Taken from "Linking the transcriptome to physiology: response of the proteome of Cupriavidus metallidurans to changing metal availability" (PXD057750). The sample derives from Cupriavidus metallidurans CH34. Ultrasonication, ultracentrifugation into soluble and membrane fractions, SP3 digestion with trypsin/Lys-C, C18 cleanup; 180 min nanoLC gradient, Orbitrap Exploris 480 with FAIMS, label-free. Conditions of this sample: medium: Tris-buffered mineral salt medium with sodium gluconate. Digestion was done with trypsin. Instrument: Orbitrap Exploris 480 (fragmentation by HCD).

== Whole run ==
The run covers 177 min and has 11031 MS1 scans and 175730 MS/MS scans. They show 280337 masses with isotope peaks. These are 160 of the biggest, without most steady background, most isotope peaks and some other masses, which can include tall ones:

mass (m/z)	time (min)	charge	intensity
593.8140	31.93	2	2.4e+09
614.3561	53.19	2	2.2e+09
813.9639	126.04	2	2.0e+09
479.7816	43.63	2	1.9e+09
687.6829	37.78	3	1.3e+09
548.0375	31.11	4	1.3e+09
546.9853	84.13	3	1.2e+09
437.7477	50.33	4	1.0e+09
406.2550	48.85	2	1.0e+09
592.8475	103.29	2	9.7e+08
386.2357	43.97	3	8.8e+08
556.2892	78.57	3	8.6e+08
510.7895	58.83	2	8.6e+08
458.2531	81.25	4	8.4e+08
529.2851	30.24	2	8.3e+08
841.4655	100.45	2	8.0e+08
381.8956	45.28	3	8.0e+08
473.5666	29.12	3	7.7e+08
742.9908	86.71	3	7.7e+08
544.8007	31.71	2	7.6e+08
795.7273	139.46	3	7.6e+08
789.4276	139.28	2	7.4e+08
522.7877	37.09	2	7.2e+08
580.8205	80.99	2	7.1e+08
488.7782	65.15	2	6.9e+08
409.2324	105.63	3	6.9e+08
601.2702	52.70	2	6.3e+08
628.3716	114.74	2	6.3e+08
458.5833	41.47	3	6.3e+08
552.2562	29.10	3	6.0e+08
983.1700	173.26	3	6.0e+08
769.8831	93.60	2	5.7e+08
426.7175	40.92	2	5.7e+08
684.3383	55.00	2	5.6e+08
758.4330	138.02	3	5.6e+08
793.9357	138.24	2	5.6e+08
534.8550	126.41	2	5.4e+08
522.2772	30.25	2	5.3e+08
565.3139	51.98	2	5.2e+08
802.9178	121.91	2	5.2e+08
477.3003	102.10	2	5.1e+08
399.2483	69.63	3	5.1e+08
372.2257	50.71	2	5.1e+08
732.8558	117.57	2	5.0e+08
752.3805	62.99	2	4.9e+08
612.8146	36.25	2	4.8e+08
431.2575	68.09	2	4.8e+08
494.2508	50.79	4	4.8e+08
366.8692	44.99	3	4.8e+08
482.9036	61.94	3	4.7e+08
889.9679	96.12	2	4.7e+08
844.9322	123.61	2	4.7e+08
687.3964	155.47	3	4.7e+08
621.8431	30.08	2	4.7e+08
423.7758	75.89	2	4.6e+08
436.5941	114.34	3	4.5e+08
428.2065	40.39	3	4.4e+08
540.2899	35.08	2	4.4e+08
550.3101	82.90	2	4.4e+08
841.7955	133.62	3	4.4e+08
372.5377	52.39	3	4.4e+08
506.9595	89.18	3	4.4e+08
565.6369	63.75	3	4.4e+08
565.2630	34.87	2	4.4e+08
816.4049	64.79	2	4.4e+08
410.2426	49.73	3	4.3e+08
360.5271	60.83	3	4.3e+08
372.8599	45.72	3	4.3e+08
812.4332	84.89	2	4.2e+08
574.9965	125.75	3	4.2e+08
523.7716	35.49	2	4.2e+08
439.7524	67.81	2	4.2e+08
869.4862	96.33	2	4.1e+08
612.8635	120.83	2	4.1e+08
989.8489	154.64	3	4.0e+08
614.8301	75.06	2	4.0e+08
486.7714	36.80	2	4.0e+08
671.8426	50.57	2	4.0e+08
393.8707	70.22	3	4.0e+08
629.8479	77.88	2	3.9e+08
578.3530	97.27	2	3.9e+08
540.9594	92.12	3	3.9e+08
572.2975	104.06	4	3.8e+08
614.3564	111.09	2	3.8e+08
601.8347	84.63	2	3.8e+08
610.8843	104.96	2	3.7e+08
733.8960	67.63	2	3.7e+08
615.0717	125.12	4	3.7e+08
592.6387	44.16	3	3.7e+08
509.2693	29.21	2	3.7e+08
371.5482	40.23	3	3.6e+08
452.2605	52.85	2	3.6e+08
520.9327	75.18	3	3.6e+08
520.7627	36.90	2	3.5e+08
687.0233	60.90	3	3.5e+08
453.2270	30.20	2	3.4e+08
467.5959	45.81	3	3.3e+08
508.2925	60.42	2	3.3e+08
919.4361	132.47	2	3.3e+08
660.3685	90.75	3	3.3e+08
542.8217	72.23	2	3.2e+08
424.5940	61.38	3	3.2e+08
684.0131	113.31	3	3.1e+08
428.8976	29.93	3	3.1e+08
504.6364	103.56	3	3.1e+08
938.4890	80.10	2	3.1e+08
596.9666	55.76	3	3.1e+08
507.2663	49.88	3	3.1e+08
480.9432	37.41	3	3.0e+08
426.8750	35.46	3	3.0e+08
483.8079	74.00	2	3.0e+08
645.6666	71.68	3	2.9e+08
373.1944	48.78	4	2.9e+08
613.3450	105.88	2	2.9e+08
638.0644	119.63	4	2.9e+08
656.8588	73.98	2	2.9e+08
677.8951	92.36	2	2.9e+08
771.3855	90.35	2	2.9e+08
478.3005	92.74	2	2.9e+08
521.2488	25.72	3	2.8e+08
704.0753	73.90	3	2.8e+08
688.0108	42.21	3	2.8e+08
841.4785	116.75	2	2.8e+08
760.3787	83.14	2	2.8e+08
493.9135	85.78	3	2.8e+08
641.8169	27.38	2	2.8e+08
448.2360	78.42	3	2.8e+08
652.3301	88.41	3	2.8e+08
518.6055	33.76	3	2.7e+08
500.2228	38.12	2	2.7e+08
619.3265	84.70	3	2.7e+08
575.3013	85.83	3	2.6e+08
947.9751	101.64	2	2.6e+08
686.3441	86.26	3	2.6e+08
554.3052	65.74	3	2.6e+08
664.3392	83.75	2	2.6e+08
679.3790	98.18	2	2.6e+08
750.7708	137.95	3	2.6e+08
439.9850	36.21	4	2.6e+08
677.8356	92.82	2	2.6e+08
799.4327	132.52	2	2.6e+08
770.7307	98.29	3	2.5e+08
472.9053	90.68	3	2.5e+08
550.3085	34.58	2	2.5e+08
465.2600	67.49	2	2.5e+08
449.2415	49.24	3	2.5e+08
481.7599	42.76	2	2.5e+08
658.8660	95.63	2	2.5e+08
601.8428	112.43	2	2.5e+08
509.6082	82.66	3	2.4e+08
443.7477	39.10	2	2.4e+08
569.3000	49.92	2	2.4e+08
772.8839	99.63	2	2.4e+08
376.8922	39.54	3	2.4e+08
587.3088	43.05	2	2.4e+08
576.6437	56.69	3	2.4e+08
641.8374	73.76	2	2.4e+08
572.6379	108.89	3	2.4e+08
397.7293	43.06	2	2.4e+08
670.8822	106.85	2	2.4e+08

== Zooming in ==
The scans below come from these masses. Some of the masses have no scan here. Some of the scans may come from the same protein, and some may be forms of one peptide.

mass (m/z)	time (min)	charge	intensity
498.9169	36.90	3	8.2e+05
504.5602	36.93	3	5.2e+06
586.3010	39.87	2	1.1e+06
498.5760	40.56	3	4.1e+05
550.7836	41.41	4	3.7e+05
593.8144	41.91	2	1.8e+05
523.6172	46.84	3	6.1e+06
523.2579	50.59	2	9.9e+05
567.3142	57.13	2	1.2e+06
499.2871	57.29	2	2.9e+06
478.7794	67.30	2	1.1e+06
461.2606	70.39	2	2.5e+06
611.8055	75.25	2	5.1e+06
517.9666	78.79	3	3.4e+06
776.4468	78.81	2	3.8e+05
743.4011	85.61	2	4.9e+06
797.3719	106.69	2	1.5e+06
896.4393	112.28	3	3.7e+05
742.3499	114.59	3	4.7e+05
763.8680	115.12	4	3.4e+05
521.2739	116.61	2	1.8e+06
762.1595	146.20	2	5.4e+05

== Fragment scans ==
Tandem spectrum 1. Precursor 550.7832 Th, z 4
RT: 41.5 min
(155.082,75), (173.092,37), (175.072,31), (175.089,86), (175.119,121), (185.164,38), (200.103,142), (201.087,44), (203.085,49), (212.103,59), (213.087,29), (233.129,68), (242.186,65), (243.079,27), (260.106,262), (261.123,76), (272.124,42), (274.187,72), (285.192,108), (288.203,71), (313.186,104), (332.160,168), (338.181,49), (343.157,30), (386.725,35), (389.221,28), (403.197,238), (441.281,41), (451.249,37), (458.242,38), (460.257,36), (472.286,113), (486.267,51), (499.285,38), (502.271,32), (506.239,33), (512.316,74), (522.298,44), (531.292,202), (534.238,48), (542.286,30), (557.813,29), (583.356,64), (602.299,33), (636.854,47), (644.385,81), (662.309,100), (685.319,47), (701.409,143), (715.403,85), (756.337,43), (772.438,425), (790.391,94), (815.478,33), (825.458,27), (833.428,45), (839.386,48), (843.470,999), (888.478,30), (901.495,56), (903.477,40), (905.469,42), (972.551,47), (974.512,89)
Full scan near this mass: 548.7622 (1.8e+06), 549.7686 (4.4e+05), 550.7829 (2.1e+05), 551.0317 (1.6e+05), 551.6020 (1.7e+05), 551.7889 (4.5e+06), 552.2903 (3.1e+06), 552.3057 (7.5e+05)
Peptide call: MNARPDATAGTAAAEATKPVTR (90%)
Annotation:
(155.082,75) ?, (173.092,37) ?, (175.072,31) ?, (175.089,86) ?, (175.119,121) y1, (185.164,38) ?, (200.103,142) ?, (201.087,44) ?, (203.085,49) ?, (212.103,59) ?, (213.087,29) ?, (233.129,68) ?, (242.186,65) ?, (243.079,27) ?, (260.106,262) ?, (261.123,76) ?, (272.124,42) ?, (274.187,72) ?, (285.192,108) ?, (288.203,71) ?, (313.186,104) ?, (332.160,168) ?, (338.181,49) ?, (343.157,30) b6²⁺, (386.725,35) ?, (389.221,28) ?, (403.197,238) ?, (441.281,41) ?, (451.249,37) ?, (458.242,38) ?, (460.257,36) ?, (472.286,113) y4, (486.267,51) ?, (499.285,38) ?, (502.271,32) ?, (506.239,33) ?, (512.316,74) ?, (522.298,44) y10²⁺, (531.292,202) ?, (534.238,48) ?, (542.286,30) ?, (557.813,29) y11²⁺, (583.356,64) y5-NH3, (602.299,33) ?, (636.854,47) y13²⁺, (644.385,81) ?, (662.309,100) ?, (685.319,47) b6, (701.409,143) ?, (715.403,85) ?, (756.337,43) b7, (772.438,425) ?, (790.391,94) ?, (815.478,33) ?, (825.458,27) ?, (833.428,45) ?, (839.386,48) b8-H2O, (843.470,999) ?, (888.478,30) ?, (901.495,56) y8, (903.477,40) ?, (905.469,42) ?, (972.551,47) y9, (974.512,89) ?

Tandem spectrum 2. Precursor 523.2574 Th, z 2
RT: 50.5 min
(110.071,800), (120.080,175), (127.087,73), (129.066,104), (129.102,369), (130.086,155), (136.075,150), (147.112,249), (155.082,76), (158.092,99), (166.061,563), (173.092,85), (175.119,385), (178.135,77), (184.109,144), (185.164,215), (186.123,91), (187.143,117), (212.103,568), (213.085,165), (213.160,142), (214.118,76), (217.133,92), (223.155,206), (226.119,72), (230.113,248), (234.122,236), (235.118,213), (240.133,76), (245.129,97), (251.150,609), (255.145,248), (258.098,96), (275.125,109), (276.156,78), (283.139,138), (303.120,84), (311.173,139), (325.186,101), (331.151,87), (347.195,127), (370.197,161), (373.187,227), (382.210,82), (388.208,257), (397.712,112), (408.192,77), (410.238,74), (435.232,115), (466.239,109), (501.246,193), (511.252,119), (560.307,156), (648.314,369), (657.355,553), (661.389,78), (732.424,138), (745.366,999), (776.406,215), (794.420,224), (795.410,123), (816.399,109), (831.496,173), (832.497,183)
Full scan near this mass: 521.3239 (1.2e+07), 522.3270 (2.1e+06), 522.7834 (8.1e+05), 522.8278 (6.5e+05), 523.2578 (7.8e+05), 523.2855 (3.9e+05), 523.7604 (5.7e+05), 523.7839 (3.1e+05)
Peptide call: AGTAPFYYR (99%)
Annotation:
(110.071,800) ?, (120.080,175) immonium F, (127.087,73) ?, (129.066,104) b2, (129.102,369) ?, (130.086,155) ?, (136.075,150) immonium Y, (147.112,249) ?, (155.082,76) ?, (158.092,99) y1-NH3, (166.061,563) ?, (173.092,85) ?, (175.119,385) y1, (178.135,77) ?, (184.109,144) ?, (185.164,215) ?, (186.123,91) ?, (187.143,117) ?, (212.103,568) b3-H2O, (213.085,165) ?, (213.160,142) ?, (214.118,76) ?, (217.133,92) ?, (223.155,206) ?, (226.119,72) ?, (230.113,248) b3, (234.122,236) ?, (235.118,213) ?, (240.133,76) ?, (245.129,97) ?, (251.150,609) ?, (255.145,248) ?, (258.098,96) ?, (275.125,109) ?, (276.156,78) ?, (283.139,138) b4-H2O, (303.120,84) ?, (311.173,139) ?, (325.186,101) ?, (331.151,87) ?, (347.195,127) ?, (370.197,161) ?, (373.187,227) y5²⁺, (382.210,82) ?, (388.208,257) ?, (397.712,112) ?, (408.192,77) internal-PFY, (410.238,74) ?, (435.232,115) ?, (466.239,109) ?, (501.246,193) y3, (511.252,119) ?, (560.307,156) ?, (648.314,369) y4, (657.355,553) ?, (661.389,78) ?, (732.424,138) ?, (745.366,999) y5, (776.406,215) ?, (794.420,224) ?, (795.410,123) ?, (816.399,109) y6, (831.496,173) ?, (832.497,183) ?

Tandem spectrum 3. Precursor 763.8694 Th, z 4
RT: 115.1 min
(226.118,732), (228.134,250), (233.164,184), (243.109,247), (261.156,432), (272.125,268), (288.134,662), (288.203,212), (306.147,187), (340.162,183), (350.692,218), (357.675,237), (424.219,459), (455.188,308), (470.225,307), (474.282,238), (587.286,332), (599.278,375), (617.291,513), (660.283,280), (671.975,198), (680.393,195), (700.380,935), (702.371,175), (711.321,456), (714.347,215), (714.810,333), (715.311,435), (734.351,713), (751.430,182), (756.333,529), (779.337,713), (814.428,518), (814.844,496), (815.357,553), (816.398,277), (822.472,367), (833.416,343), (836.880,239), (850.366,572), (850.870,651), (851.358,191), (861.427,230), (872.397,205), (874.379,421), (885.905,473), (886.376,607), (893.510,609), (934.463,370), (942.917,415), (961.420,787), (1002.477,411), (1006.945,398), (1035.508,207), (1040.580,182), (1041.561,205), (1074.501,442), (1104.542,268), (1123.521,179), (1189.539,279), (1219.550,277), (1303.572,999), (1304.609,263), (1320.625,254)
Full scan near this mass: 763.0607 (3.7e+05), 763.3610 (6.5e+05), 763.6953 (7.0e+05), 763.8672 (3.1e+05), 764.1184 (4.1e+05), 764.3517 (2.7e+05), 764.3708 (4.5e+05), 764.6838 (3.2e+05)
Peptide call: RGAMEDAPRDEAEEAAANQFAAAFATTLK (90%)
Annotation:
(226.118,732) ?, (228.134,250) ?, (233.164,184) ?, (243.109,247) ?, (261.156,432) ?, (272.125,268) internal-EAA, (288.134,662) ?, (288.203,212) ?, (306.147,187) ?, (340.162,183) ?, (350.692,218) ?, (357.675,237) ?, (424.219,459) ?, (455.188,308) ?, (470.225,307) ?, (474.282,238) ?, (587.286,332) ?, (599.278,375) ?, (617.291,513) ?, (660.283,280) b6, (671.975,198) ?, (680.393,195) y6, (700.380,935) ?, (702.371,175) ?, (711.321,456) ?, (714.347,215) ?, (714.810,333) b13²⁺, (715.311,435) b13²⁺ M+1, (734.351,713) ?, (751.430,182) y7, (756.333,529) ?, (779.337,713) b14²⁺, (814.428,518) ?, (814.844,496) b15²⁺, (815.357,553) ?, (816.398,277) ?, (822.472,367) y8, (833.416,343) ?, (836.880,239) ?, (850.366,572) b16²⁺, (850.870,651) b16²⁺ M+1, (851.358,191) ?, (861.427,230) ?, (872.397,205) ?, (874.379,421) ?, (885.905,473) b17²⁺, (886.376,607) ?, (893.510,609) y9, (934.463,370) ?, (942.917,415) b18²⁺, (961.420,787) ?, (1002.477,411) ?, (1006.945,398) b19²⁺, (1035.508,207) ?, (1040.580,182) y10, (1041.561,205) ?, (1074.501,442) ?, (1104.542,268) y21-NH3²⁺, (1123.521,179) ?, (1189.539,279) ?, (1219.550,277) ?, (1303.572,999) ?, (1304.609,263) ?, (1320.625,254) ?

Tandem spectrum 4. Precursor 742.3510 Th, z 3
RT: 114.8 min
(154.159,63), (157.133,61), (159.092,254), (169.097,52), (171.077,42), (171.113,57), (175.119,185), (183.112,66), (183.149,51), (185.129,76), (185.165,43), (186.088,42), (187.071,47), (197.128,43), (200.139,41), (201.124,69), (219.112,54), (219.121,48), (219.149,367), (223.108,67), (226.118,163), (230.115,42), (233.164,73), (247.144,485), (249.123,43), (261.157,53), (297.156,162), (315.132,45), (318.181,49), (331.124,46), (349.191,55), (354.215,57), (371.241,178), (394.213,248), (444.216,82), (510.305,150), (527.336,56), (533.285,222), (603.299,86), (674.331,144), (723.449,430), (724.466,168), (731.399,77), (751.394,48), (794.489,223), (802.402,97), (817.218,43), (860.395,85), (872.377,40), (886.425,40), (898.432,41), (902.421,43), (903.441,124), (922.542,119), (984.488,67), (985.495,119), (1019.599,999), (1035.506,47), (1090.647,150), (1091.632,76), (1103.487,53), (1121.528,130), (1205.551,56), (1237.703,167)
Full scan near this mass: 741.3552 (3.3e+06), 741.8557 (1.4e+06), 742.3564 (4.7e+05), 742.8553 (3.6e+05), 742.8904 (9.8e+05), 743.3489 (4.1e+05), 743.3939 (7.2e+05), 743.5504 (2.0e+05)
Peptide call: IAGSDISTDMLSMTQANWQR (90%)
Annotation:
(154.159,63) ?, (157.133,61) a2, (159.092,254) immonium W, (169.097,52) ?, (171.077,42) ?, (171.113,57) ?, (175.119,185) y1, (183.112,66) ?, (183.149,51) ?, (185.129,76) b2, (185.165,43) ?, (186.088,42) ?, (187.071,47) ?, (197.128,43) ?, (200.139,41) ?, (201.124,69) ?, (219.112,54) ?, (219.121,48) ?, (219.149,367) ?, (223.108,67) ?, (226.118,163) ?, (230.115,42) ?, (233.164,73) ?, (247.144,485) ?, (249.123,43) ?, (261.157,53) ?, (297.156,162) ?, (315.132,45) ?, (318.181,49) ?, (331.124,46) ?, (349.191,55) ?, (354.215,57) ?, (371.241,178) ?, (394.213,248) ?, (444.216,82) b5, (510.305,150) ?, (527.336,56) ?, (533.285,222) ?, (603.299,86) y4, (674.331,144) y5, (723.449,430) ?, (724.466,168) ?, (731.399,77) ?, (751.394,48) ?, (794.489,223) ?, (802.402,97) y6, (817.218,43) ?, (860.395,85) b9, (872.377,40) ?, (886.425,40) y7-NH3, (898.432,41) ?, (902.421,43) ?, (903.441,124) y7, (922.542,119) ?, (984.488,67) ?, (985.495,119) ?, (1019.599,999) ?, (1035.506,47) ?, (1090.647,150) ?, (1091.632,76) ?, (1103.487,53) y9-H2O, (1121.528,130) y9, (1205.551,56) ?, (1237.703,167) ?

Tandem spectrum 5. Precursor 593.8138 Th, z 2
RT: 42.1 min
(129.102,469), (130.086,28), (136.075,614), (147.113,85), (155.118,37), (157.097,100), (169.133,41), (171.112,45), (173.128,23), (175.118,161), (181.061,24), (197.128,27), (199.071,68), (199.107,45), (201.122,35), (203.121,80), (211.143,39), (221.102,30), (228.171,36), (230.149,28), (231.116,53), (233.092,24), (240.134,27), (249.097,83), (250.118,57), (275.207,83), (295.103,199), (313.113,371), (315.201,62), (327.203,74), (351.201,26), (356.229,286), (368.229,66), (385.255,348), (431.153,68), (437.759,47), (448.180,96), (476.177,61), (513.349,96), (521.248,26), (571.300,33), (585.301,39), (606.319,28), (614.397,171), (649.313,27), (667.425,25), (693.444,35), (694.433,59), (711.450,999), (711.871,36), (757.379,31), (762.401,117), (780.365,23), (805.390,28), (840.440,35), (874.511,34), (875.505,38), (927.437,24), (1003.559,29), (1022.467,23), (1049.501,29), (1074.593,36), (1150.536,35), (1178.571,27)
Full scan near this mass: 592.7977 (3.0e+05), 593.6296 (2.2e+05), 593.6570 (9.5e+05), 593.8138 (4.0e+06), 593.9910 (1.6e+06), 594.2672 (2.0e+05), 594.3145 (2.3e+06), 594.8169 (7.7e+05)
Peptide call: no peptide assigned

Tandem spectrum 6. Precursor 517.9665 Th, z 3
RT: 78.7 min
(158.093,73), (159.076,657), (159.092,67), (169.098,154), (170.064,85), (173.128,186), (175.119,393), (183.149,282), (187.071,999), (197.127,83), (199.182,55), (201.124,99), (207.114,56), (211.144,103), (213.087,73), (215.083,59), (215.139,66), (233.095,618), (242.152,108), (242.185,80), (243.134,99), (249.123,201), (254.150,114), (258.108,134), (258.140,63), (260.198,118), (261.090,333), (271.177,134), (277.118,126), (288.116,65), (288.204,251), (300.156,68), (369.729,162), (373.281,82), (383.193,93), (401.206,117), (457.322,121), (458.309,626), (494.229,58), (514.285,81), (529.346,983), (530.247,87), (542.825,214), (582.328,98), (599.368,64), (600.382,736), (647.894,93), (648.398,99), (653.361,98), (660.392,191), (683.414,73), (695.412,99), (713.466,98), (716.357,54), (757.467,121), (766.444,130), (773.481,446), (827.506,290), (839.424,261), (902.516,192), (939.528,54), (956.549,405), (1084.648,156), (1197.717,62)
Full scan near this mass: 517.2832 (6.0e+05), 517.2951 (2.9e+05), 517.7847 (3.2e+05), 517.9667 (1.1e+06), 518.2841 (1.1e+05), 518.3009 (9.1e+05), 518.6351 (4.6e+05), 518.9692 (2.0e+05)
Peptide call: GEAPLKENLAAGILR (99%)
Annotation:
(158.093,73) y1-NH3, (159.076,657) a2, (159.092,67) ?, (169.098,154) internal-AP, (170.064,85) ?, (173.128,186) ?, (175.119,393) y1, (183.149,282) internal-PL-CO, (187.071,999) b2, (197.127,83) ?, (199.182,55) ?, (201.124,99) ?, (207.114,56) ?, (211.144,103) internal-PL, (213.087,73) ?, (215.083,59) ?, (215.139,66) ?, (233.095,618) ?, (242.152,108) internal-AGI, (242.185,80) internal-LK, (243.134,99) ?, (249.123,201) ?, (254.150,114) ?, (258.108,134) b3, (258.140,63) ?, (260.198,118) ?, (261.090,333) ?, (271.177,134) y2-NH3, (277.118,126) ?, (288.116,65) ?, (288.204,251) y2, (300.156,68) ?, (369.729,162) ?, (373.281,82) ?, (383.193,93) ?, (401.206,117) ?, (457.322,121) ?, (458.309,626) y4, (494.229,58) ?, (514.285,81) ?, (529.346,983) y5, (530.247,87) ?, (542.825,214) y10²⁺, (582.328,98) ?, (599.368,64) y11²⁺, (600.382,736) y6, (647.894,93) y12²⁺, (648.398,99) y12²⁺ M+1, (653.361,98) ?, (660.392,191) ?, (683.414,73) y13²⁺, (695.412,99) internal-PLKENL, (713.466,98) y7, (716.357,54) ?, (757.467,121) ?, (766.444,130) ?, (773.481,446) ?, (827.506,290) y8, (839.424,261) b8, (902.516,192) ?, (939.528,54) y9-NH3, (956.549,405) y9, (1084.648,156) y10, (1197.717,62) ?
Another precursor seems to contribute: MELESALLK, 2+, precursor 517.28. Ions: y2 260.198, b2 261.090, y3 373.281, y6 660.392, y7 773.481, y8 902.516

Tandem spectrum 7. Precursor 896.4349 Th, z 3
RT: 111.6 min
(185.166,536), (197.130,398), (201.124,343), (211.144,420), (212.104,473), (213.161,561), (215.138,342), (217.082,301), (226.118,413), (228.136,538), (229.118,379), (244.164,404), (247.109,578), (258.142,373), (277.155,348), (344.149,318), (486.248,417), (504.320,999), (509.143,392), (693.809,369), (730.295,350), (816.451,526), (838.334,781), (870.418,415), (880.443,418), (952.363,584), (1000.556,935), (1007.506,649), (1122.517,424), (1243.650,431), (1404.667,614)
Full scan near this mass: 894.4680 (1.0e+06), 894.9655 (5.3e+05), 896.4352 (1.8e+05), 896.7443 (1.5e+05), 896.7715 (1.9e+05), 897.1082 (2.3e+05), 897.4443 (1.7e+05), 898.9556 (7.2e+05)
Peptide call: IYAHLTETDC(+57.02)TVYLDTTGEPLFK (60%)
Annotation:
(185.166,536) ?, (197.130,398) ?, (201.124,343) ?, (211.144,420) ?, (212.104,473) ?, (213.161,561) ?, (215.138,342) ?, (217.082,301) ?, (226.118,413) ?, (228.136,538) ?, (229.118,379) ?, (244.164,404) ?, (247.109,578) ?, (258.142,373) ?, (277.155,348) b2, (344.149,318) ?, (486.248,417) ?, (504.320,999) y4, (509.143,392) ?, (693.809,369) b12-H2O²⁺, (730.295,350) ?, (816.451,526) ?, (838.334,781) ?, (870.418,415) ?, (880.443,418) ?, (952.363,584) ?, (1000.556,935) ?, (1007.506,649) y9, (1122.517,424) ?, (1243.650,431) ?, (1404.667,614) b12

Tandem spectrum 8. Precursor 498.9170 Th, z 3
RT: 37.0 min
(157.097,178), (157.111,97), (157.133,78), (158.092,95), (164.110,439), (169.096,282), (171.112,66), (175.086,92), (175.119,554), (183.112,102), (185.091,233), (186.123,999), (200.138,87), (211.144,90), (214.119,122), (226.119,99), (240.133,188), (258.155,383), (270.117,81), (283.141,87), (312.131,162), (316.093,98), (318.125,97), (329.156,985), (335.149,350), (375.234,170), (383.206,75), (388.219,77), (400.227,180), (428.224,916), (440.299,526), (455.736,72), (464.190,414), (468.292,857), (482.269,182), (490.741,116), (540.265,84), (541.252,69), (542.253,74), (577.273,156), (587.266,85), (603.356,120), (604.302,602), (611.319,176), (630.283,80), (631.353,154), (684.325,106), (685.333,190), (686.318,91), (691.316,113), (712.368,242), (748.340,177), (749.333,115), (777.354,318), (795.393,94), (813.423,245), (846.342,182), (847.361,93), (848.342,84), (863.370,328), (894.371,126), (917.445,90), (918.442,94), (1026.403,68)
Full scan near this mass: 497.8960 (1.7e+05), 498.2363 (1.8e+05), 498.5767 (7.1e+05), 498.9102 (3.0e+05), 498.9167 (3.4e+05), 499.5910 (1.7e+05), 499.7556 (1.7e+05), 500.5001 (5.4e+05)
Peptide call: RTPLYN(+0.98)GNIEC(+57.02)R as its M+1 isotope (75%); or RTPLYNGNIEC(+57.02)R as its M+2 isotope (10%)
Annotation (top candidate):
(157.097,178) ?, (157.111,97) ?, (157.133,78) ?, (158.092,95) y1-NH3, (164.110,439) ?, (169.096,282) ?, (171.112,66) ?, (175.086,92) ?, (175.119,554) y1, (183.112,102) ?, (185.091,233) ?, (186.123,999) ?, (200.138,87) ?, (211.144,90) ?, (214.119,122) ?, (226.119,99) ?, (240.133,188) ?, (258.155,383) b2, (270.117,81) ?, (283.141,87) ?, (312.131,162) ?, (316.093,98) ?, (318.125,97) y2-NH3, (329.156,985) ?, (335.149,350) y2, (375.234,170) ?, (383.206,75) ?, (388.219,77) ?, (400.227,180) ?, (428.224,916) ?, (440.299,526) a4, (455.736,72) ?, (464.190,414) y3, (468.292,857) b4, (482.269,182) ?, (490.741,116) ?, (540.265,84) ?, (541.252,69) ?, (542.253,74) ?, (577.273,156) y4, (587.266,85) ?, (603.356,120) a5, (604.302,602) ?, (611.319,176) ?, (630.283,80) ?, (631.353,154) b5, (684.325,106) ?, (685.333,190) ?, (686.318,91) ?, (691.316,113) y5, (712.368,242) ?, (748.340,177) y6, (749.333,115) ?, (777.354,318) ?, (795.393,94) ?, (813.423,245) ?, (846.342,182) y7-NH3, (847.361,93) ?, (848.342,84) ?, (863.370,328) y7, (894.371,126) ?, (917.445,90) b8, (918.442,94) b8 M+1, (1026.403,68) ?

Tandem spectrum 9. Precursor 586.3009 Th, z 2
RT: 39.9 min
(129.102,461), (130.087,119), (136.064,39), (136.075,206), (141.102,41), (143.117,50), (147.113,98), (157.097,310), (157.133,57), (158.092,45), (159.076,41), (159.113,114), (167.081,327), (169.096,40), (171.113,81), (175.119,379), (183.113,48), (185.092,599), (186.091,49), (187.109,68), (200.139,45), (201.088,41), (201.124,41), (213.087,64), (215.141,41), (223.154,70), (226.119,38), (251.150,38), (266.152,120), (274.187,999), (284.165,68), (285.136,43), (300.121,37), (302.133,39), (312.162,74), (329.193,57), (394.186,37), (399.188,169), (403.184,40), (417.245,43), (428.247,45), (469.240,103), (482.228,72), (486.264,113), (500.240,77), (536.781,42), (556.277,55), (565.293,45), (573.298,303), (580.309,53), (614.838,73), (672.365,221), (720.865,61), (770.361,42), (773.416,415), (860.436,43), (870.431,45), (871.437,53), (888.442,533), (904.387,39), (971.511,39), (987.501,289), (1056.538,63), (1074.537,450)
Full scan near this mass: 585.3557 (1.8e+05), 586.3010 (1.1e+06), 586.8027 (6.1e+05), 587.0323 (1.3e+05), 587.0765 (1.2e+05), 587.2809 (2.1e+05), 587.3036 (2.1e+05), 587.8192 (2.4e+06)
Peptide call: PSVDTVSPDVR (99%)
Annotation:
(129.102,461) ?, (130.087,119) ?, (136.064,39) ?, (136.075,206) ?, (141.102,41) ?, (143.117,50) ?, (147.113,98) ?, (157.097,310) a2, (157.133,57) ?, (158.092,45) y1-NH3, (159.076,41) ?, (159.113,114) internal-SV-CO, (167.081,327) b2-H2O, (169.096,40) internal-SV-H2O, (171.113,81) ?, (175.119,379) y1, (183.113,48) internal-TV-H2O, (185.092,599) b2, (186.091,49) ?, (187.109,68) internal-SV, (200.139,45) ?, (201.088,41) ?, (201.124,41) internal-TV, (213.087,64) internal-PD, (215.141,41) ?, (223.154,70) ?, (226.119,38) ?, (251.150,38) ?, (266.152,120) b3-H2O, (274.187,999) y2, (284.165,68) ?, (285.136,43) ?, (300.121,37) internal-SPD, (302.133,39) internal-SVD, (312.162,74) ?, (329.193,57) ?, (394.186,37) ?, (399.188,169) b4, (403.184,40) internal-SVDT, (417.245,43) ?, (428.247,45) ?, (469.240,103) y4-NH3, (482.228,72) b5-H2O, (486.264,113) y4, (500.240,77) b5, (536.781,42) ?, (556.277,55) y5-NH3, (565.293,45) ?, (573.298,303) y5, (580.309,53) ?, (614.838,73) ?, (672.365,221) y6, (720.865,61) ?, (770.361,42) ?, (773.416,415) y7, (860.436,43) ?, (870.431,45) y8-H2O, (871.437,53) ?, (888.442,533) y8, (904.387,39) ?, (971.511,39) ?, (987.501,289) y9, (1056.538,63) y10-H2O, (1074.537,450) y10

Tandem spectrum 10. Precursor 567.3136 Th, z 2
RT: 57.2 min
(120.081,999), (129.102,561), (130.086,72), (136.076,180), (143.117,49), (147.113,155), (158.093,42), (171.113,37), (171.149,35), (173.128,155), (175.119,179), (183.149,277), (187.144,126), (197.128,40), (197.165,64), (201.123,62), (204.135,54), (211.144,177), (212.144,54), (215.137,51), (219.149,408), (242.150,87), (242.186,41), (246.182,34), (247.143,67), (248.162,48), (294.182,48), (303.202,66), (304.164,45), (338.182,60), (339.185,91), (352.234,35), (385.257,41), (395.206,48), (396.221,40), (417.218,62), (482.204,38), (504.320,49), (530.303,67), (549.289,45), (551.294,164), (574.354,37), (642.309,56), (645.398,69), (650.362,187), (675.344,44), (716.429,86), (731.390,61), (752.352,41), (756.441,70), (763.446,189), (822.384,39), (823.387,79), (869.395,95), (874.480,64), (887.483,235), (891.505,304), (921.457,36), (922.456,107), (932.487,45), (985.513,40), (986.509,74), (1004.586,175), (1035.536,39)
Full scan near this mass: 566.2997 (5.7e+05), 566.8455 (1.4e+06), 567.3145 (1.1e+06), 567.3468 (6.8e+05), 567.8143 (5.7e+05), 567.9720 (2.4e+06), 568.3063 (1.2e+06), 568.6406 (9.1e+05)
Peptide call: FVGVEEQVVK (98%)
Annotation:
(120.081,999) immonium F, (129.102,561) y1-H2O, (130.086,72) y1-NH3, (136.076,180) ?, (143.117,49) ?, (147.113,155) y1, (158.093,42) ?, (171.113,37) ?, (171.149,35) ?, (173.128,155) ?, (175.119,179) ?, (183.149,277) ?, (187.144,126) ?, (197.128,40) ?, (197.165,64) ?, (201.123,62) ?, (204.135,54) ?, (211.144,177) ?, (212.144,54) ?, (215.137,51) ?, (219.149,408) a2, (242.150,87) ?, (242.186,41) ?, (246.182,34) y2, (247.143,67) b2, (248.162,48) ?, (294.182,48) ?, (303.202,66) ?, (304.164,45) b3, (338.182,60) ?, (339.185,91) ?, (352.234,35) ?, (385.257,41) ?, (395.206,48) ?, (396.221,40) ?, (417.218,62) ?, (482.204,38) ?, (504.320,49) ?, (530.303,67) ?, (549.289,45) ?, (551.294,164) ?, (574.354,37) ?, (642.309,56) ?, (645.398,69) ?, (650.362,187) ?, (675.344,44) ?, (716.429,86) ?, (731.390,61) y6, (752.352,41) ?, (756.441,70) ?, (763.446,189) ?, (822.384,39) ?, (823.387,79) ?, (869.395,95) ?, (874.480,64) ?, (887.483,235) y8, (891.505,304) ?, (921.457,36) ?, (922.456,107) ?, (932.487,45) ?, (985.513,40) ?, (986.509,74) ?, (1004.586,175) ?, (1035.536,39) ?

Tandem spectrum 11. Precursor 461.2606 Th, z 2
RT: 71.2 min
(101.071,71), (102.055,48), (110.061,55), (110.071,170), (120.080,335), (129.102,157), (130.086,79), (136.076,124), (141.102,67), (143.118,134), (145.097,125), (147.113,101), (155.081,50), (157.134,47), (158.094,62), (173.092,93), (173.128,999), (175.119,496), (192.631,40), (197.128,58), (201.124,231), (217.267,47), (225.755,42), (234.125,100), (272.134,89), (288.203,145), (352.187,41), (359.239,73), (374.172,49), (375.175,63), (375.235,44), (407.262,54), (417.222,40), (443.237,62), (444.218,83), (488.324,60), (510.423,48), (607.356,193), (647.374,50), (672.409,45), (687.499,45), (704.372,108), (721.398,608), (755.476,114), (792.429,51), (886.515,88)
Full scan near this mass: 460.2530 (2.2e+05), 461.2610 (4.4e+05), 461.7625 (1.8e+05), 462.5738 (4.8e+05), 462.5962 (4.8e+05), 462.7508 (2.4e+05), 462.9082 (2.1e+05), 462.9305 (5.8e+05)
Peptide call: SLNFTALR (98%)
Annotation:
(101.071,71) ?, (102.055,48) ?, (110.061,55) ?, (110.071,170) ?, (120.080,335) immonium F, (129.102,157) ?, (130.086,79) ?, (136.076,124) ?, (141.102,67) ?, (143.118,134) ?, (145.097,125) internal-TA-CO, (147.113,101) ?, (155.081,50) internal-TA-H2O, (157.134,47) ?, (158.094,62) y1-NH3, (173.092,93) internal-TA, (173.128,999) a2, (175.119,496) y1, (192.631,40) ?, (197.128,58) ?, (201.124,231) b2, (217.267,47) ?, (225.755,42) ?, (234.125,100) ?, (272.134,89) ?, (288.203,145) y2, (352.187,41) ?, (359.239,73) y3, (374.172,49) ?, (375.175,63) ?, (375.235,44) ?, (407.262,54) ?, (417.222,40) ?, (443.237,62) ?, (444.218,83) ?, (488.324,60) ?, (510.423,48) ?, (607.356,193) y5, (647.374,50) ?, (672.409,45) ?, (687.499,45) ?, (704.372,108) y6-NH3, (721.398,608) y6, (755.476,114) ?, (792.429,51) ?, (886.515,88) ?

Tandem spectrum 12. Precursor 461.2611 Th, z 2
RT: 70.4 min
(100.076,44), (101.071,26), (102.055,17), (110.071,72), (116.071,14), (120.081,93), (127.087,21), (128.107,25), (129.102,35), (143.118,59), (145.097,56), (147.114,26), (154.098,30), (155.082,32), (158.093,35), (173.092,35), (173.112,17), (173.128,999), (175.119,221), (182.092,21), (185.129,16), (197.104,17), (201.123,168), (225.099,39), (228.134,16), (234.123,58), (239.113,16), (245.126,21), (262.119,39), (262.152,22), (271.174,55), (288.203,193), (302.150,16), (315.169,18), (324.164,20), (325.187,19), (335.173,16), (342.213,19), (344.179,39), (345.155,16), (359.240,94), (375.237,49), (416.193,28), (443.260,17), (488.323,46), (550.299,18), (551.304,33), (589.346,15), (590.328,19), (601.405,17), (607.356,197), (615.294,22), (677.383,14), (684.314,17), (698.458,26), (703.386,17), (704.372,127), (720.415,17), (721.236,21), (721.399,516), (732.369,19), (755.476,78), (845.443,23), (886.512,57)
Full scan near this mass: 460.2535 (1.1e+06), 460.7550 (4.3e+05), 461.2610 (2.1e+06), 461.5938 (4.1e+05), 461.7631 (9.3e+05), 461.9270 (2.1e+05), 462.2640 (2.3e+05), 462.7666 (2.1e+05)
Same precursor as scan 11. Recurring here: scan 11's b2, y1, y2, y3, y5 and y6.
Peptide call: SLNFTALR (98%)
Annotation:
(100.076,44) ?, (101.071,26) ?, (102.055,17) ?, (110.071,72) ?, (116.071,14) ?, (120.081,93) immonium F, (127.087,21) ?, (128.107,25) ?, (129.102,35) ?, (143.118,59) ?, (145.097,56) internal-TA-CO, (147.114,26) ?, (154.098,30) ?, (155.082,32) internal-TA-H2O, (158.093,35) y1-NH3, (173.092,35) internal-TA, (173.112,17) ?, (173.128,999) a2, (175.119,221) y1, (182.092,21) ?, (185.129,16) internal-AL, (197.104,17) ?, (201.123,168) b2, (225.099,39) ?, (228.134,16) internal-LN, (234.123,58) internal-NF-CO, (239.113,16) ?, (245.126,21) ?, (262.119,39) internal-NF, (262.152,22) ?, (271.174,55) y2-NH3, (288.203,193) y2, (302.150,16) ?, (315.169,18) b3, (324.164,20) ?, (325.187,19) ?, (335.173,16) ?, (342.213,19) y3-NH3, (344.179,39) ?, (345.155,16) ?, (359.240,94) y3, (375.237,49) ?, (416.193,28) ?, (443.260,17) y4-NH3, (488.323,46) ?, (550.299,18) ?, (551.304,33) ?, (589.346,15) y5-H2O, (590.328,19) y5-NH3, (601.405,17) ?, (607.356,197) y5, (615.294,22) ?, (677.383,14) ?, (684.314,17) ?, (698.458,26) ?, (703.386,17) y6-H2O, (704.372,127) y6-NH3, (720.415,17) ?, (721.236,21) ?, (721.399,516) y6, (732.369,19) ?, (755.476,78) ?, (845.443,23) ?, (886.512,57) ?

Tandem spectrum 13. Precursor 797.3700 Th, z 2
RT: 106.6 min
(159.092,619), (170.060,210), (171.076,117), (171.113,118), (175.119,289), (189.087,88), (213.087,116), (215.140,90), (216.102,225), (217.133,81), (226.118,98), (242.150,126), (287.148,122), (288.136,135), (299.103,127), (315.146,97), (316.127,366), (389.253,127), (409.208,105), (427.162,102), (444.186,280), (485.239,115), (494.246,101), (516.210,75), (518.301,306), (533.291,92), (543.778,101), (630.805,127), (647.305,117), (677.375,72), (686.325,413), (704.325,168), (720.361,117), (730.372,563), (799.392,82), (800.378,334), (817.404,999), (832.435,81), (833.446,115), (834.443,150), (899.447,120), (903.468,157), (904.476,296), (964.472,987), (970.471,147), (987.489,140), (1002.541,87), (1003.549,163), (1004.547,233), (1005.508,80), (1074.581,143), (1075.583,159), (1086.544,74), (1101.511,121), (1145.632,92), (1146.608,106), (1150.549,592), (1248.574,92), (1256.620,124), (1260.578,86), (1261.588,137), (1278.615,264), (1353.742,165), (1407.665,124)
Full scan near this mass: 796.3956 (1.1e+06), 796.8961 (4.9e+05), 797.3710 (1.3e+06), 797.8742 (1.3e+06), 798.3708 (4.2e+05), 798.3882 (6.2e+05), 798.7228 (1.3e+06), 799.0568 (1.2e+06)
Peptide call: WEQWFSPDETLR (99%)
Annotation:
(159.092,619) immonium W, (170.060,210) ?, (171.076,117) ?, (171.113,118) ?, (175.119,289) y1, (189.087,88) ?, (213.087,116) internal-PD, (215.140,90) internal-TL, (216.102,225) ?, (217.133,81) ?, (226.118,98) ?, (242.150,126) ?, (287.148,122) internal-QW-CO, (288.136,135) a2, (299.103,127) ?, (315.146,97) internal-QW, (316.127,366) b2, (389.253,127) y3, (409.208,105) y7²⁺, (427.162,102) b3-NH3, (444.186,280) b3, (485.239,115) ?, (494.246,101) ?, (516.210,75) ?, (518.301,306) y4, (533.291,92) ?, (543.778,101) ?, (630.805,127) y10-H2O²⁺, (647.305,117) ?, (677.375,72) ?, (686.325,413) ?, (704.325,168) y11²⁺, (720.361,117) ?, (730.372,563) y6, (799.392,82) y7-H2O, (800.378,334) y7-NH3, (817.404,999) y7, (832.435,81) ?, (833.446,115) ?, (834.443,150) ?, (899.447,120) ?, (903.468,157) ?, (904.476,296) ?, (964.472,987) y8, (970.471,147) ?, (987.489,140) ?, (1002.541,87) ?, (1003.549,163) ?, (1004.547,233) ?, (1005.508,80) ?, (1074.581,143) ?, (1075.583,159) ?, (1086.544,74) ?, (1101.511,121) ?, (1145.632,92) ?, (1146.608,106) ?, (1150.549,592) y9, (1248.574,92) ?, (1256.620,124) ?, (1260.578,86) y10-H2O, (1261.588,137) y10-NH3, (1278.615,264) y10, (1353.742,165) ?, (1407.665,124) y11

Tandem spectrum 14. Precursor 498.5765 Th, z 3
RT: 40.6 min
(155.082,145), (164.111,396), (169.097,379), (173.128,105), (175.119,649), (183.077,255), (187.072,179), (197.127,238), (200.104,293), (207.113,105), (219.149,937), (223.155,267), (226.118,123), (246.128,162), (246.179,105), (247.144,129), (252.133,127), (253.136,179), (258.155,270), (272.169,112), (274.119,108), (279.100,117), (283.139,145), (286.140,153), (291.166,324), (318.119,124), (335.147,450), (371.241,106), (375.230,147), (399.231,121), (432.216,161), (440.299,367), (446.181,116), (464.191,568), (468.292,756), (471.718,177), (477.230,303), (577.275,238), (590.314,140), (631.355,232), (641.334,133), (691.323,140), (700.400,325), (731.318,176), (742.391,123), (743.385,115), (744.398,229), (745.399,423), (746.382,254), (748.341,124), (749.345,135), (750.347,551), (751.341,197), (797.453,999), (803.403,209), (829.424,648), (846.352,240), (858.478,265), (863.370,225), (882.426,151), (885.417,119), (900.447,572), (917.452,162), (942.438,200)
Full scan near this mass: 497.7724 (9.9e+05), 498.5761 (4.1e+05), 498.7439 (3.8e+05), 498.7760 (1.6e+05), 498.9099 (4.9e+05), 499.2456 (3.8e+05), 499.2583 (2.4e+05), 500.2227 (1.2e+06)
Peptide call: RTPLYN(+0.98)GNIEC(+57.02)R (99%)
Annotation:
(155.082,145) ?, (164.111,396) ?, (169.097,379) ?, (173.128,105) ?, (175.119,649) y1, (183.077,255) ?, (187.072,179) ?, (197.127,238) ?, (200.104,293) ?, (207.113,105) ?, (219.149,937) ?, (223.155,267) ?, (226.118,123) ?, (246.128,162) ?, (246.179,105) ?, (247.144,129) ?, (252.133,127) ?, (253.136,179) ?, (258.155,270) b2, (272.169,112) ?, (274.119,108) ?, (279.100,117) ?, (283.139,145) ?, (286.140,153) ?, (291.166,324) ?, (318.119,124) y2-NH3, (335.147,450) y2, (371.241,106) ?, (375.230,147) ?, (399.231,121) ?, (432.216,161) ?, (440.299,367) a4, (446.181,116) y3-H2O, (464.191,568) y3, (468.292,756) b4, (471.718,177) ?, (477.230,303) ?, (577.275,238) y4, (590.314,140) ?, (631.355,232) b5, (641.334,133) ?, (691.323,140) y5, (700.400,325) ?, (731.318,176) y6-NH3, (742.391,123) ?, (743.385,115) ?, (744.398,229) ?, (745.399,423) ?, (746.382,254) b6, (748.341,124) y6, (749.345,135) ?, (750.347,551) ?, (751.341,197) ?, (797.453,999) ?, (803.403,209) b7, (829.424,648) ?, (846.352,240) ?, (858.478,265) ?, (863.370,225) y7, (882.426,151) ?, (885.417,119) ?, (900.447,572) ?, (917.452,162) b8, (942.438,200) ?

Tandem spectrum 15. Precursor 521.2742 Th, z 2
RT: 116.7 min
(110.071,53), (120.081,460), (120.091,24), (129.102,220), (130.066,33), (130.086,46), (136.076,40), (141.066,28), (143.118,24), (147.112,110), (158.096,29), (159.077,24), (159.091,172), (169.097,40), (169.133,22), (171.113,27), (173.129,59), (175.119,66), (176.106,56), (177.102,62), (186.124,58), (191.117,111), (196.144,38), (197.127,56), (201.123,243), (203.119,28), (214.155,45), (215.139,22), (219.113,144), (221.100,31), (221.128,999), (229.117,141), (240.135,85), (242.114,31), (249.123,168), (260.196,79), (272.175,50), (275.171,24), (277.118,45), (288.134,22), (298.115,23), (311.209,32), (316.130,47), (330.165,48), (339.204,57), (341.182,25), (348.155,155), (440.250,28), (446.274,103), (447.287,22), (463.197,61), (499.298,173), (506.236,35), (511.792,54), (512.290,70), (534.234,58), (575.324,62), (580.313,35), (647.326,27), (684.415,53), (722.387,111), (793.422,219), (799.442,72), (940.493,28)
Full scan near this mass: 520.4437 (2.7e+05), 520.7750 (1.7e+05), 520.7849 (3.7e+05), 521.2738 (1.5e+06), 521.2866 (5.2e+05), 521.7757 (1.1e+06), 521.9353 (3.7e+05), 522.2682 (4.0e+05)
Peptide call: TFAFEWLK (99%)
Annotation:
(110.071,53) ?, (120.081,460) immonium F, (120.091,24) ?, (129.102,220) y1-H2O, (130.066,33) ?, (130.086,46) y1-NH3, (136.076,40) ?, (141.066,28) ?, (143.118,24) ?, (147.112,110) y1, (158.096,29) ?, (159.077,24) ?, (159.091,172) immonium W, (169.097,40) ?, (169.133,22) ?, (171.113,27) ?, (173.129,59) ?, (175.119,66) ?, (176.106,56) ?, (177.102,62) ?, (186.124,58) ?, (191.117,111) internal-FA-CO, (196.144,38) ?, (197.127,56) ?, (201.123,243) ?, (203.119,28) ?, (214.155,45) ?, (215.139,22) ?, (219.113,144) internal-FA, (221.100,31) ?, (221.128,999) a2, (229.117,141) ?, (240.135,85) ?, (242.114,31) ?, (249.123,168) b2, (260.196,79) y2, (272.175,50) ?, (275.171,24) ?, (277.118,45) internal-FE, (288.134,22) internal-EW-CO, (298.115,23) internal-EW-H2O, (311.209,32) ?, (316.130,47) internal-EW, (330.165,48) ?, (339.204,57) ?, (341.182,25) ?, (348.155,155) internal-AFE, (440.250,28) ?, (446.274,103) y3, (447.287,22) ?, (463.197,61) internal-FEW, (499.298,173) ?, (506.236,35) ?, (511.792,54) ?, (512.290,70) ?, (534.234,58) internal-AFEW, (575.324,62) y4, (580.313,35) ?, (647.326,27) ?, (684.415,53) ?, (722.387,111) y5, (793.422,219) y6, (799.442,72) ?, (940.493,28) y7

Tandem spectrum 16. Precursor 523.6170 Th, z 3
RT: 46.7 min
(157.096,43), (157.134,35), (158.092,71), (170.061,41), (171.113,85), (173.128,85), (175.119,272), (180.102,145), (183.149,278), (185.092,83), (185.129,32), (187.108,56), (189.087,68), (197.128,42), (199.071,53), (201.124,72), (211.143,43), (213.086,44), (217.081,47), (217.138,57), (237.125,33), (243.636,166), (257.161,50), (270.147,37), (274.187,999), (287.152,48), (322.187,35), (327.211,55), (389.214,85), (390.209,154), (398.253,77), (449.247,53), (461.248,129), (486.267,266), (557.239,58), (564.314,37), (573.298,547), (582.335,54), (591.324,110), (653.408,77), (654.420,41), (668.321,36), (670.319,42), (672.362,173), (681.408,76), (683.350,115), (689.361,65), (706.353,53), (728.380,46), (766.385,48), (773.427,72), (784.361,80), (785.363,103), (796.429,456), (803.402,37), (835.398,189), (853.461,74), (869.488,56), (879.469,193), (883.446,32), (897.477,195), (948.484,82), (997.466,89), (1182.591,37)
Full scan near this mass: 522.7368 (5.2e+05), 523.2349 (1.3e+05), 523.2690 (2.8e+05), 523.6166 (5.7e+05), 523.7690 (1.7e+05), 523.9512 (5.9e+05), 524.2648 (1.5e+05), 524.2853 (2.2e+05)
Compared with scan 9, the neutral mass is about 397.24 Da heavier. Shared peaks include that scan's y1, y2, y4, y5 and y6. Shifted by that mass: that scan's b2 to 582.335 (b6 here), b4 to 796.429 (b8 here), b5 to 897.477 (b9 here).
Peptide call: LGARPSVDTVSPDVR (99%)
Annotation:
(157.096,43) internal-PS-CO, (157.134,35) ?, (158.092,71) y1-NH3, (170.061,41) ?, (171.113,85) b2, (173.128,85) internal-TV-CO, (175.119,272) y1, (180.102,145) ?, (183.149,278) ?, (185.092,83) internal-PS, (185.129,32) ?, (187.108,56) internal-SV, (189.087,68) internal-DT-CO, (197.128,42) ?, (199.071,53) internal-DT-H2O, (201.124,72) internal-TV, (211.143,43) ?, (213.086,44) internal-PD, (217.081,47) internal-DT, (217.138,57) ?, (237.125,33) ?, (243.636,166) y4²⁺, (257.161,50) y2-NH3, (270.147,37) ?, (274.187,999) y2, (287.152,48) y5²⁺, (322.187,35) ?, (327.211,55) ?, (389.214,85) y3, (390.209,154) b8-NH3²⁺, (398.253,77) b4, (449.247,53) b9²⁺, (461.248,129) ?, (486.267,266) y4, (557.239,58) ?, (564.314,37) ?, (573.298,547) y5, (582.335,54) b6, (591.324,110) ?, (653.408,77) a7, (654.420,41) ?, (668.321,36) ?, (670.319,42) ?, (672.362,173) y6, (681.408,76) b7, (683.350,115) ?, (689.361,65) ?, (706.353,53) ?, (728.380,46) y14²⁺, (766.385,48) ?, (773.427,72) ?, (784.361,80) ?, (785.363,103) ?, (796.429,456) b8, (803.402,37) ?, (835.398,189) ?, (853.461,74) ?, (869.488,56) a9, (879.469,193) b9-H2O, (883.446,32) ?, (897.477,195) b9, (948.484,82) ?, (997.466,89) ?, (1182.591,37) ?

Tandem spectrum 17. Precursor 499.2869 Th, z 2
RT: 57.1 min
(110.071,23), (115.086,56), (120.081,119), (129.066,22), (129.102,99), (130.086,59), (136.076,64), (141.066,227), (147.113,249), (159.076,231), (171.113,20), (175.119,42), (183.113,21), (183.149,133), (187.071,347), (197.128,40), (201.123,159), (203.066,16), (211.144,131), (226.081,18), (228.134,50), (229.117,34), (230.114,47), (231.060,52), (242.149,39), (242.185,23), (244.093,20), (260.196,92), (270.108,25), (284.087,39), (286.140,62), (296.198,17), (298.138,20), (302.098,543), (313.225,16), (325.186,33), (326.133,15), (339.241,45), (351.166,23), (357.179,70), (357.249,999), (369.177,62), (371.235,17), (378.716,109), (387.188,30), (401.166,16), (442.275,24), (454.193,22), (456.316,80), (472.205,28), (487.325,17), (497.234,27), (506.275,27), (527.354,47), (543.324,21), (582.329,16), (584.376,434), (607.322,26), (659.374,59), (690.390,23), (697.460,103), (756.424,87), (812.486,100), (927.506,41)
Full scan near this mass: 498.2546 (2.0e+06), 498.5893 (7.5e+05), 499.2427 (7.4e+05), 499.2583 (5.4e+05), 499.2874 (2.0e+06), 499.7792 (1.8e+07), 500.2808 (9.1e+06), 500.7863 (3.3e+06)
Peptide call: AGLPGDVQLK (90%)
Annotation:
(110.071,23) ?, (115.086,56) ?, (120.081,119) ?, (129.066,22) b2, (129.102,99) y1-H2O, (130.086,59) y1-NH3, (136.076,64) ?, (141.066,227) ?, (147.113,249) y1, (159.076,231) ?, (171.113,20) ?, (175.119,42) ?, (183.113,21) ?, (183.149,133) ?, (187.071,347) ?, (197.128,40) ?, (201.123,159) ?, (203.066,16) ?, (211.144,131) ?, (226.081,18) ?, (228.134,50) ?, (229.117,34) ?, (230.114,47) ?, (231.060,52) ?, (242.149,39) b3, (242.185,23) y2-H2O, (244.093,20) ?, (260.196,92) y2, (270.108,25) ?, (284.087,39) ?, (286.140,62) ?, (296.198,17) ?, (298.138,20) ?, (302.098,543) ?, (313.225,16) ?, (325.186,33) ?, (326.133,15) ?, (339.241,45) ?, (351.166,23) ?, (357.179,70) ?, (357.249,999) ?, (369.177,62) ?, (371.235,17) ?, (378.716,109) y7²⁺, (387.188,30) ?, (401.166,16) ?, (442.275,24) ?, (454.193,22) ?, (456.316,80) ?, (472.205,28) ?, (487.325,17) y4, (497.234,27) ?, (506.275,27) ?, (527.354,47) ?, (543.324,21) ?, (582.329,16) ?, (584.376,434) ?, (607.322,26) ?, (659.374,59) y6, (690.390,23) ?, (697.460,103) ?, (756.424,87) y7, (812.486,100) ?, (927.506,41) ?
Another precursor seems to contribute: ADDLGAVPLK, 2+, precursor 499.78. Ions: b2 187.071, b3 302.098, y3 357.249, y4 456.316, b5 472.205, y5 527.354, y6 584.376, y7 697.460, y8 812.486

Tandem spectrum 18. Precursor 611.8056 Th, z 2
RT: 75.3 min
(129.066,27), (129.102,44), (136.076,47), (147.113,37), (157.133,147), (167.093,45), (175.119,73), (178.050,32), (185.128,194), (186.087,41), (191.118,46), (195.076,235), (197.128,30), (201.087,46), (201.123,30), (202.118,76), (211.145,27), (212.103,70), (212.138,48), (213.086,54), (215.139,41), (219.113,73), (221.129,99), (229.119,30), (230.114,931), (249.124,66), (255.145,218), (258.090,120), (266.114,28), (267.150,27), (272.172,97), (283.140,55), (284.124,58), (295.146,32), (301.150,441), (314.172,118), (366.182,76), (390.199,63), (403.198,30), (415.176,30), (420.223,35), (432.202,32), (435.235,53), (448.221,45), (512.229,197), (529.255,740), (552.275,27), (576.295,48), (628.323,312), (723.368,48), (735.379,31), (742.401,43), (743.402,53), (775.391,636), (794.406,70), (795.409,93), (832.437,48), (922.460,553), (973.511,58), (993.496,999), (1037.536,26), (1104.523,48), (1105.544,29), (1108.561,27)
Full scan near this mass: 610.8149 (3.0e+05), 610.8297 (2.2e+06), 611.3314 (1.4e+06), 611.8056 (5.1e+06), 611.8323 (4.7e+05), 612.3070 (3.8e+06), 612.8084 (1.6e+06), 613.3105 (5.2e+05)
Peptide call: TQAFFVPC(+57.02)PR (99%)
Annotation:
(129.066,27) ?, (129.102,44) ?, (136.076,47) ?, (147.113,37) ?, (157.133,147) ?, (167.093,45) ?, (175.119,73) y1, (178.050,32) ?, (185.128,194) ?, (186.087,41) ?, (191.118,46) internal-AF-CO, (195.076,235) ?, (197.128,30) internal-VP, (201.087,46) ?, (201.123,30) ?, (202.118,76) a2, (211.145,27) ?, (212.103,70) b2-H2O, (212.138,48) ?, (213.086,54) b2-NH3, (215.139,41) ?, (219.113,73) internal-AF, (221.129,99) ?, (229.119,30) ?, (230.114,931) b2, (249.124,66) ?, (255.145,218) y2-NH3, (258.090,120) internal-PC(+57.02), (266.114,28) ?, (267.150,27) internal-FF-CO, (272.172,97) y2, (283.140,55) b3-H2O, (284.124,58) b3-NH3, (295.146,32) internal-FF, (301.150,441) b3, (314.172,118) ?, (366.182,76) internal-AFF, (390.199,63) ?, (403.198,30) ?, (415.176,30) y3-NH3, (420.223,35) a4, (432.202,32) y3, (435.235,53) ?, (448.221,45) b4, (512.229,197) y4-NH3, (529.255,740) y4, (552.275,27) ?, (576.295,48) ?, (628.323,312) y5, (723.368,48) ?, (735.379,31) ?, (742.401,43) ?, (743.402,53) ?, (775.391,636) y6, (794.406,70) ?, (795.409,93) ?, (832.437,48) ?, (922.460,553) y7, (973.511,58) ?, (993.496,999) y8, (1037.536,26) ?, (1104.523,48) y9-NH3, (1105.544,29) ?, (1108.561,27) ?
Another precursor seems to contribute: LAEIAFSVNEK, 2+, precursor 610.83. Ions: y1 147.113, b2 185.128, b3 314.172, y3 390.199, y5 576.295, y6 723.368, y7 794.406

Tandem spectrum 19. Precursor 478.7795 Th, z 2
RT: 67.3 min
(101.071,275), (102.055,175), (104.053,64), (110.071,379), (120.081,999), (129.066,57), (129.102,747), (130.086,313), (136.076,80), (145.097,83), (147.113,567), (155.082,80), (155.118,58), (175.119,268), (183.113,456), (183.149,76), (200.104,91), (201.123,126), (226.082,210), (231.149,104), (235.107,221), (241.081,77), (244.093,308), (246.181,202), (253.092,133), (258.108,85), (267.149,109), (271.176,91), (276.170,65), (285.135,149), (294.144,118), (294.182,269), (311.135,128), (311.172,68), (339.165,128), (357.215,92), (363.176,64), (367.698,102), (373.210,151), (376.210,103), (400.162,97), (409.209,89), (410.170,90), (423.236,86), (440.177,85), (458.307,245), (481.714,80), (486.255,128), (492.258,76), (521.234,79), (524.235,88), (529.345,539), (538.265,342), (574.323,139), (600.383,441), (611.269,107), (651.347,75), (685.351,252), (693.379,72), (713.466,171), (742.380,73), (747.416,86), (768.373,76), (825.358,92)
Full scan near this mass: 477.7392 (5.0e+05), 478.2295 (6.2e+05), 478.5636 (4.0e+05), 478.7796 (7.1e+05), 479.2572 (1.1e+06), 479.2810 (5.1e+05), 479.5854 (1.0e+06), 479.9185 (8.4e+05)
Against scan 6, this peptide measures about 595.33 Da lighter. The peaks in common include scan 6's y1, y4, y5, y6 and y7. Moved by the same mass: that scan's b8 to 244.093 (b2 here).
Peptide call: ENLAAGILR (99%)
Annotation:
(101.071,275) ?, (102.055,175) a1, (104.053,64) ?, (110.071,379) ?, (120.081,999) ?, (129.066,57) ?, (129.102,747) ?, (130.086,313) ?, (136.076,80) ?, (145.097,83) ?, (147.113,567) ?, (155.082,80) ?, (155.118,58) ?, (175.119,268) y1, (183.113,456) ?, (183.149,76) ?, (200.104,91) internal-AAG, (201.123,126) ?, (226.082,210) b2-H2O, (231.149,104) ?, (235.107,221) ?, (241.081,77) ?, (244.093,308) b2, (246.181,202) ?, (253.092,133) ?, (258.108,85) ?, (267.149,109) ?, (271.176,91) y2-NH3, (276.170,65) ?, (285.135,149) ?, (294.144,118) ?, (294.182,269) ?, (311.135,128) ?, (311.172,68) ?, (339.165,128) b3-H2O, (357.215,92) ?, (363.176,64) ?, (367.698,102) ?, (373.210,151) ?, (376.210,103) ?, (400.162,97) ?, (409.209,89) ?, (410.170,90) ?, (423.236,86) ?, (440.177,85) ?, (458.307,245) y4, (481.714,80) ?, (486.255,128) ?, (492.258,76) ?, (521.234,79) ?, (524.235,88) ?, (529.345,539) y5, (538.265,342) b6-H2O, (574.323,139) ?, (600.383,441) y6, (611.269,107) ?, (651.347,75) b7-H2O, (685.351,252) ?, (693.379,72) ?, (713.466,171) y7, (742.380,73) ?, (747.416,86) ?, (768.373,76) ?, (825.358,92) ?

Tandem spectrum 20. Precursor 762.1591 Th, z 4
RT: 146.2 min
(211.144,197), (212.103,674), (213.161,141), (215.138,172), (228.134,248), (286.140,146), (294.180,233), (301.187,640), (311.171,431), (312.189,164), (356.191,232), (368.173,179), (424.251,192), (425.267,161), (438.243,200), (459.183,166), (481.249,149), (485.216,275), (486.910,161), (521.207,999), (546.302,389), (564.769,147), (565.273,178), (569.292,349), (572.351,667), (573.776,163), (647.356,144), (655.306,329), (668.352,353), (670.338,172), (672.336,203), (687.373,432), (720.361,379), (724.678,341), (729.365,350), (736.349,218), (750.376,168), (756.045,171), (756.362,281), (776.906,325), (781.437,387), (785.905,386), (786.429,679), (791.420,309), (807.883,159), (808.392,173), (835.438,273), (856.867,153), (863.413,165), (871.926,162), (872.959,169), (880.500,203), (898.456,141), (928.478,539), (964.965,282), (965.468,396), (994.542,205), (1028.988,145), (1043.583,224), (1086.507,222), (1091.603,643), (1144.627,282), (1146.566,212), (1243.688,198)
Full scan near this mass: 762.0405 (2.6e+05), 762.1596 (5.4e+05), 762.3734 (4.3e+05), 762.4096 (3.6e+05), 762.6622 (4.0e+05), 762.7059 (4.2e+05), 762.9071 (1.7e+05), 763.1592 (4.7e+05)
Peptide call: no reliable match

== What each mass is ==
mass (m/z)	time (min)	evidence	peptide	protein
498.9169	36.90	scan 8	RTPLYN(+0.98)GNIEC(+57.02)R as its M+1 isotope (uncertain)	ycbY
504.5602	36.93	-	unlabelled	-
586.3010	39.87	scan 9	PSVDTVSPDVR	ycbY
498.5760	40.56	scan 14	RTPLYN(+0.98)GNIEC(+57.02)R	ycbY
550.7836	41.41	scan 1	MNARPDATAGTAAAEATKPVTR	Uncharacterized protein (Q1LH32)
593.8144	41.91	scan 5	unlabelled	-
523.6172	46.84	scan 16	LGARPSVDTVSPDVR	ycbY
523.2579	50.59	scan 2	AGTAPFYYR	Uncharacterized protein (Q1LH32)
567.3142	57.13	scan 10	FVGVEEQVVK	Uncharacterized protein (Q1LH32)
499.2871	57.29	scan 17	AGLPGDVQLK	ycbY
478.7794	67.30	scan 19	ENLAAGILR	ycbY
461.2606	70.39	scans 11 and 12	SLNFTALR	ycbY
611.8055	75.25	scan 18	TQAFFVPC(+57.02)PR	ycbY
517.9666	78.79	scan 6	GEAPLKENLAAGILR	ycbY
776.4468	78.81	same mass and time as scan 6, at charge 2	GEAPLKENLAAGILR	ycbY
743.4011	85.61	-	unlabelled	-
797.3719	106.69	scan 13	WEQWFSPDETLR	ycbY
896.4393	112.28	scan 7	IYAHLTETDC(+57.02)TVYLDTTGEPLFK (uncertain)	ycbY, if the peptide is right
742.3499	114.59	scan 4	IAGSDISTDMLSMTQANWQR	ycbY
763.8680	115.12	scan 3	RGAMEDAPRDEAEEAAANQFAAAFATTLK	ycbY
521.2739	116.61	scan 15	TFAFEWLK	ycbY
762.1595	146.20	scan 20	unlabelled	-

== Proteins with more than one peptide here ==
- Scans 1, 2 and 10: 3 peptides of Uncharacterized protein (Rmet_3672, Q1LH32). These scans cover residues 1-22, 25-33 and 56-65 of its 69 residues.
- Scans 3, 4, 6, 8, 9, 11, 12, 13, 14, 15, 16, 17, 18 and 19: 12 peptides of Conserved AdoMet-dependent methyltransferase with RNA interaction domain (ycbY, Q1LJ36). These scans cover residues 2-11, 92-103, 115-122, 135-149, 180-194, 235-242, 272-301, 335-363 and 391-402 of its 419 residues. Scan 7 may belong here too.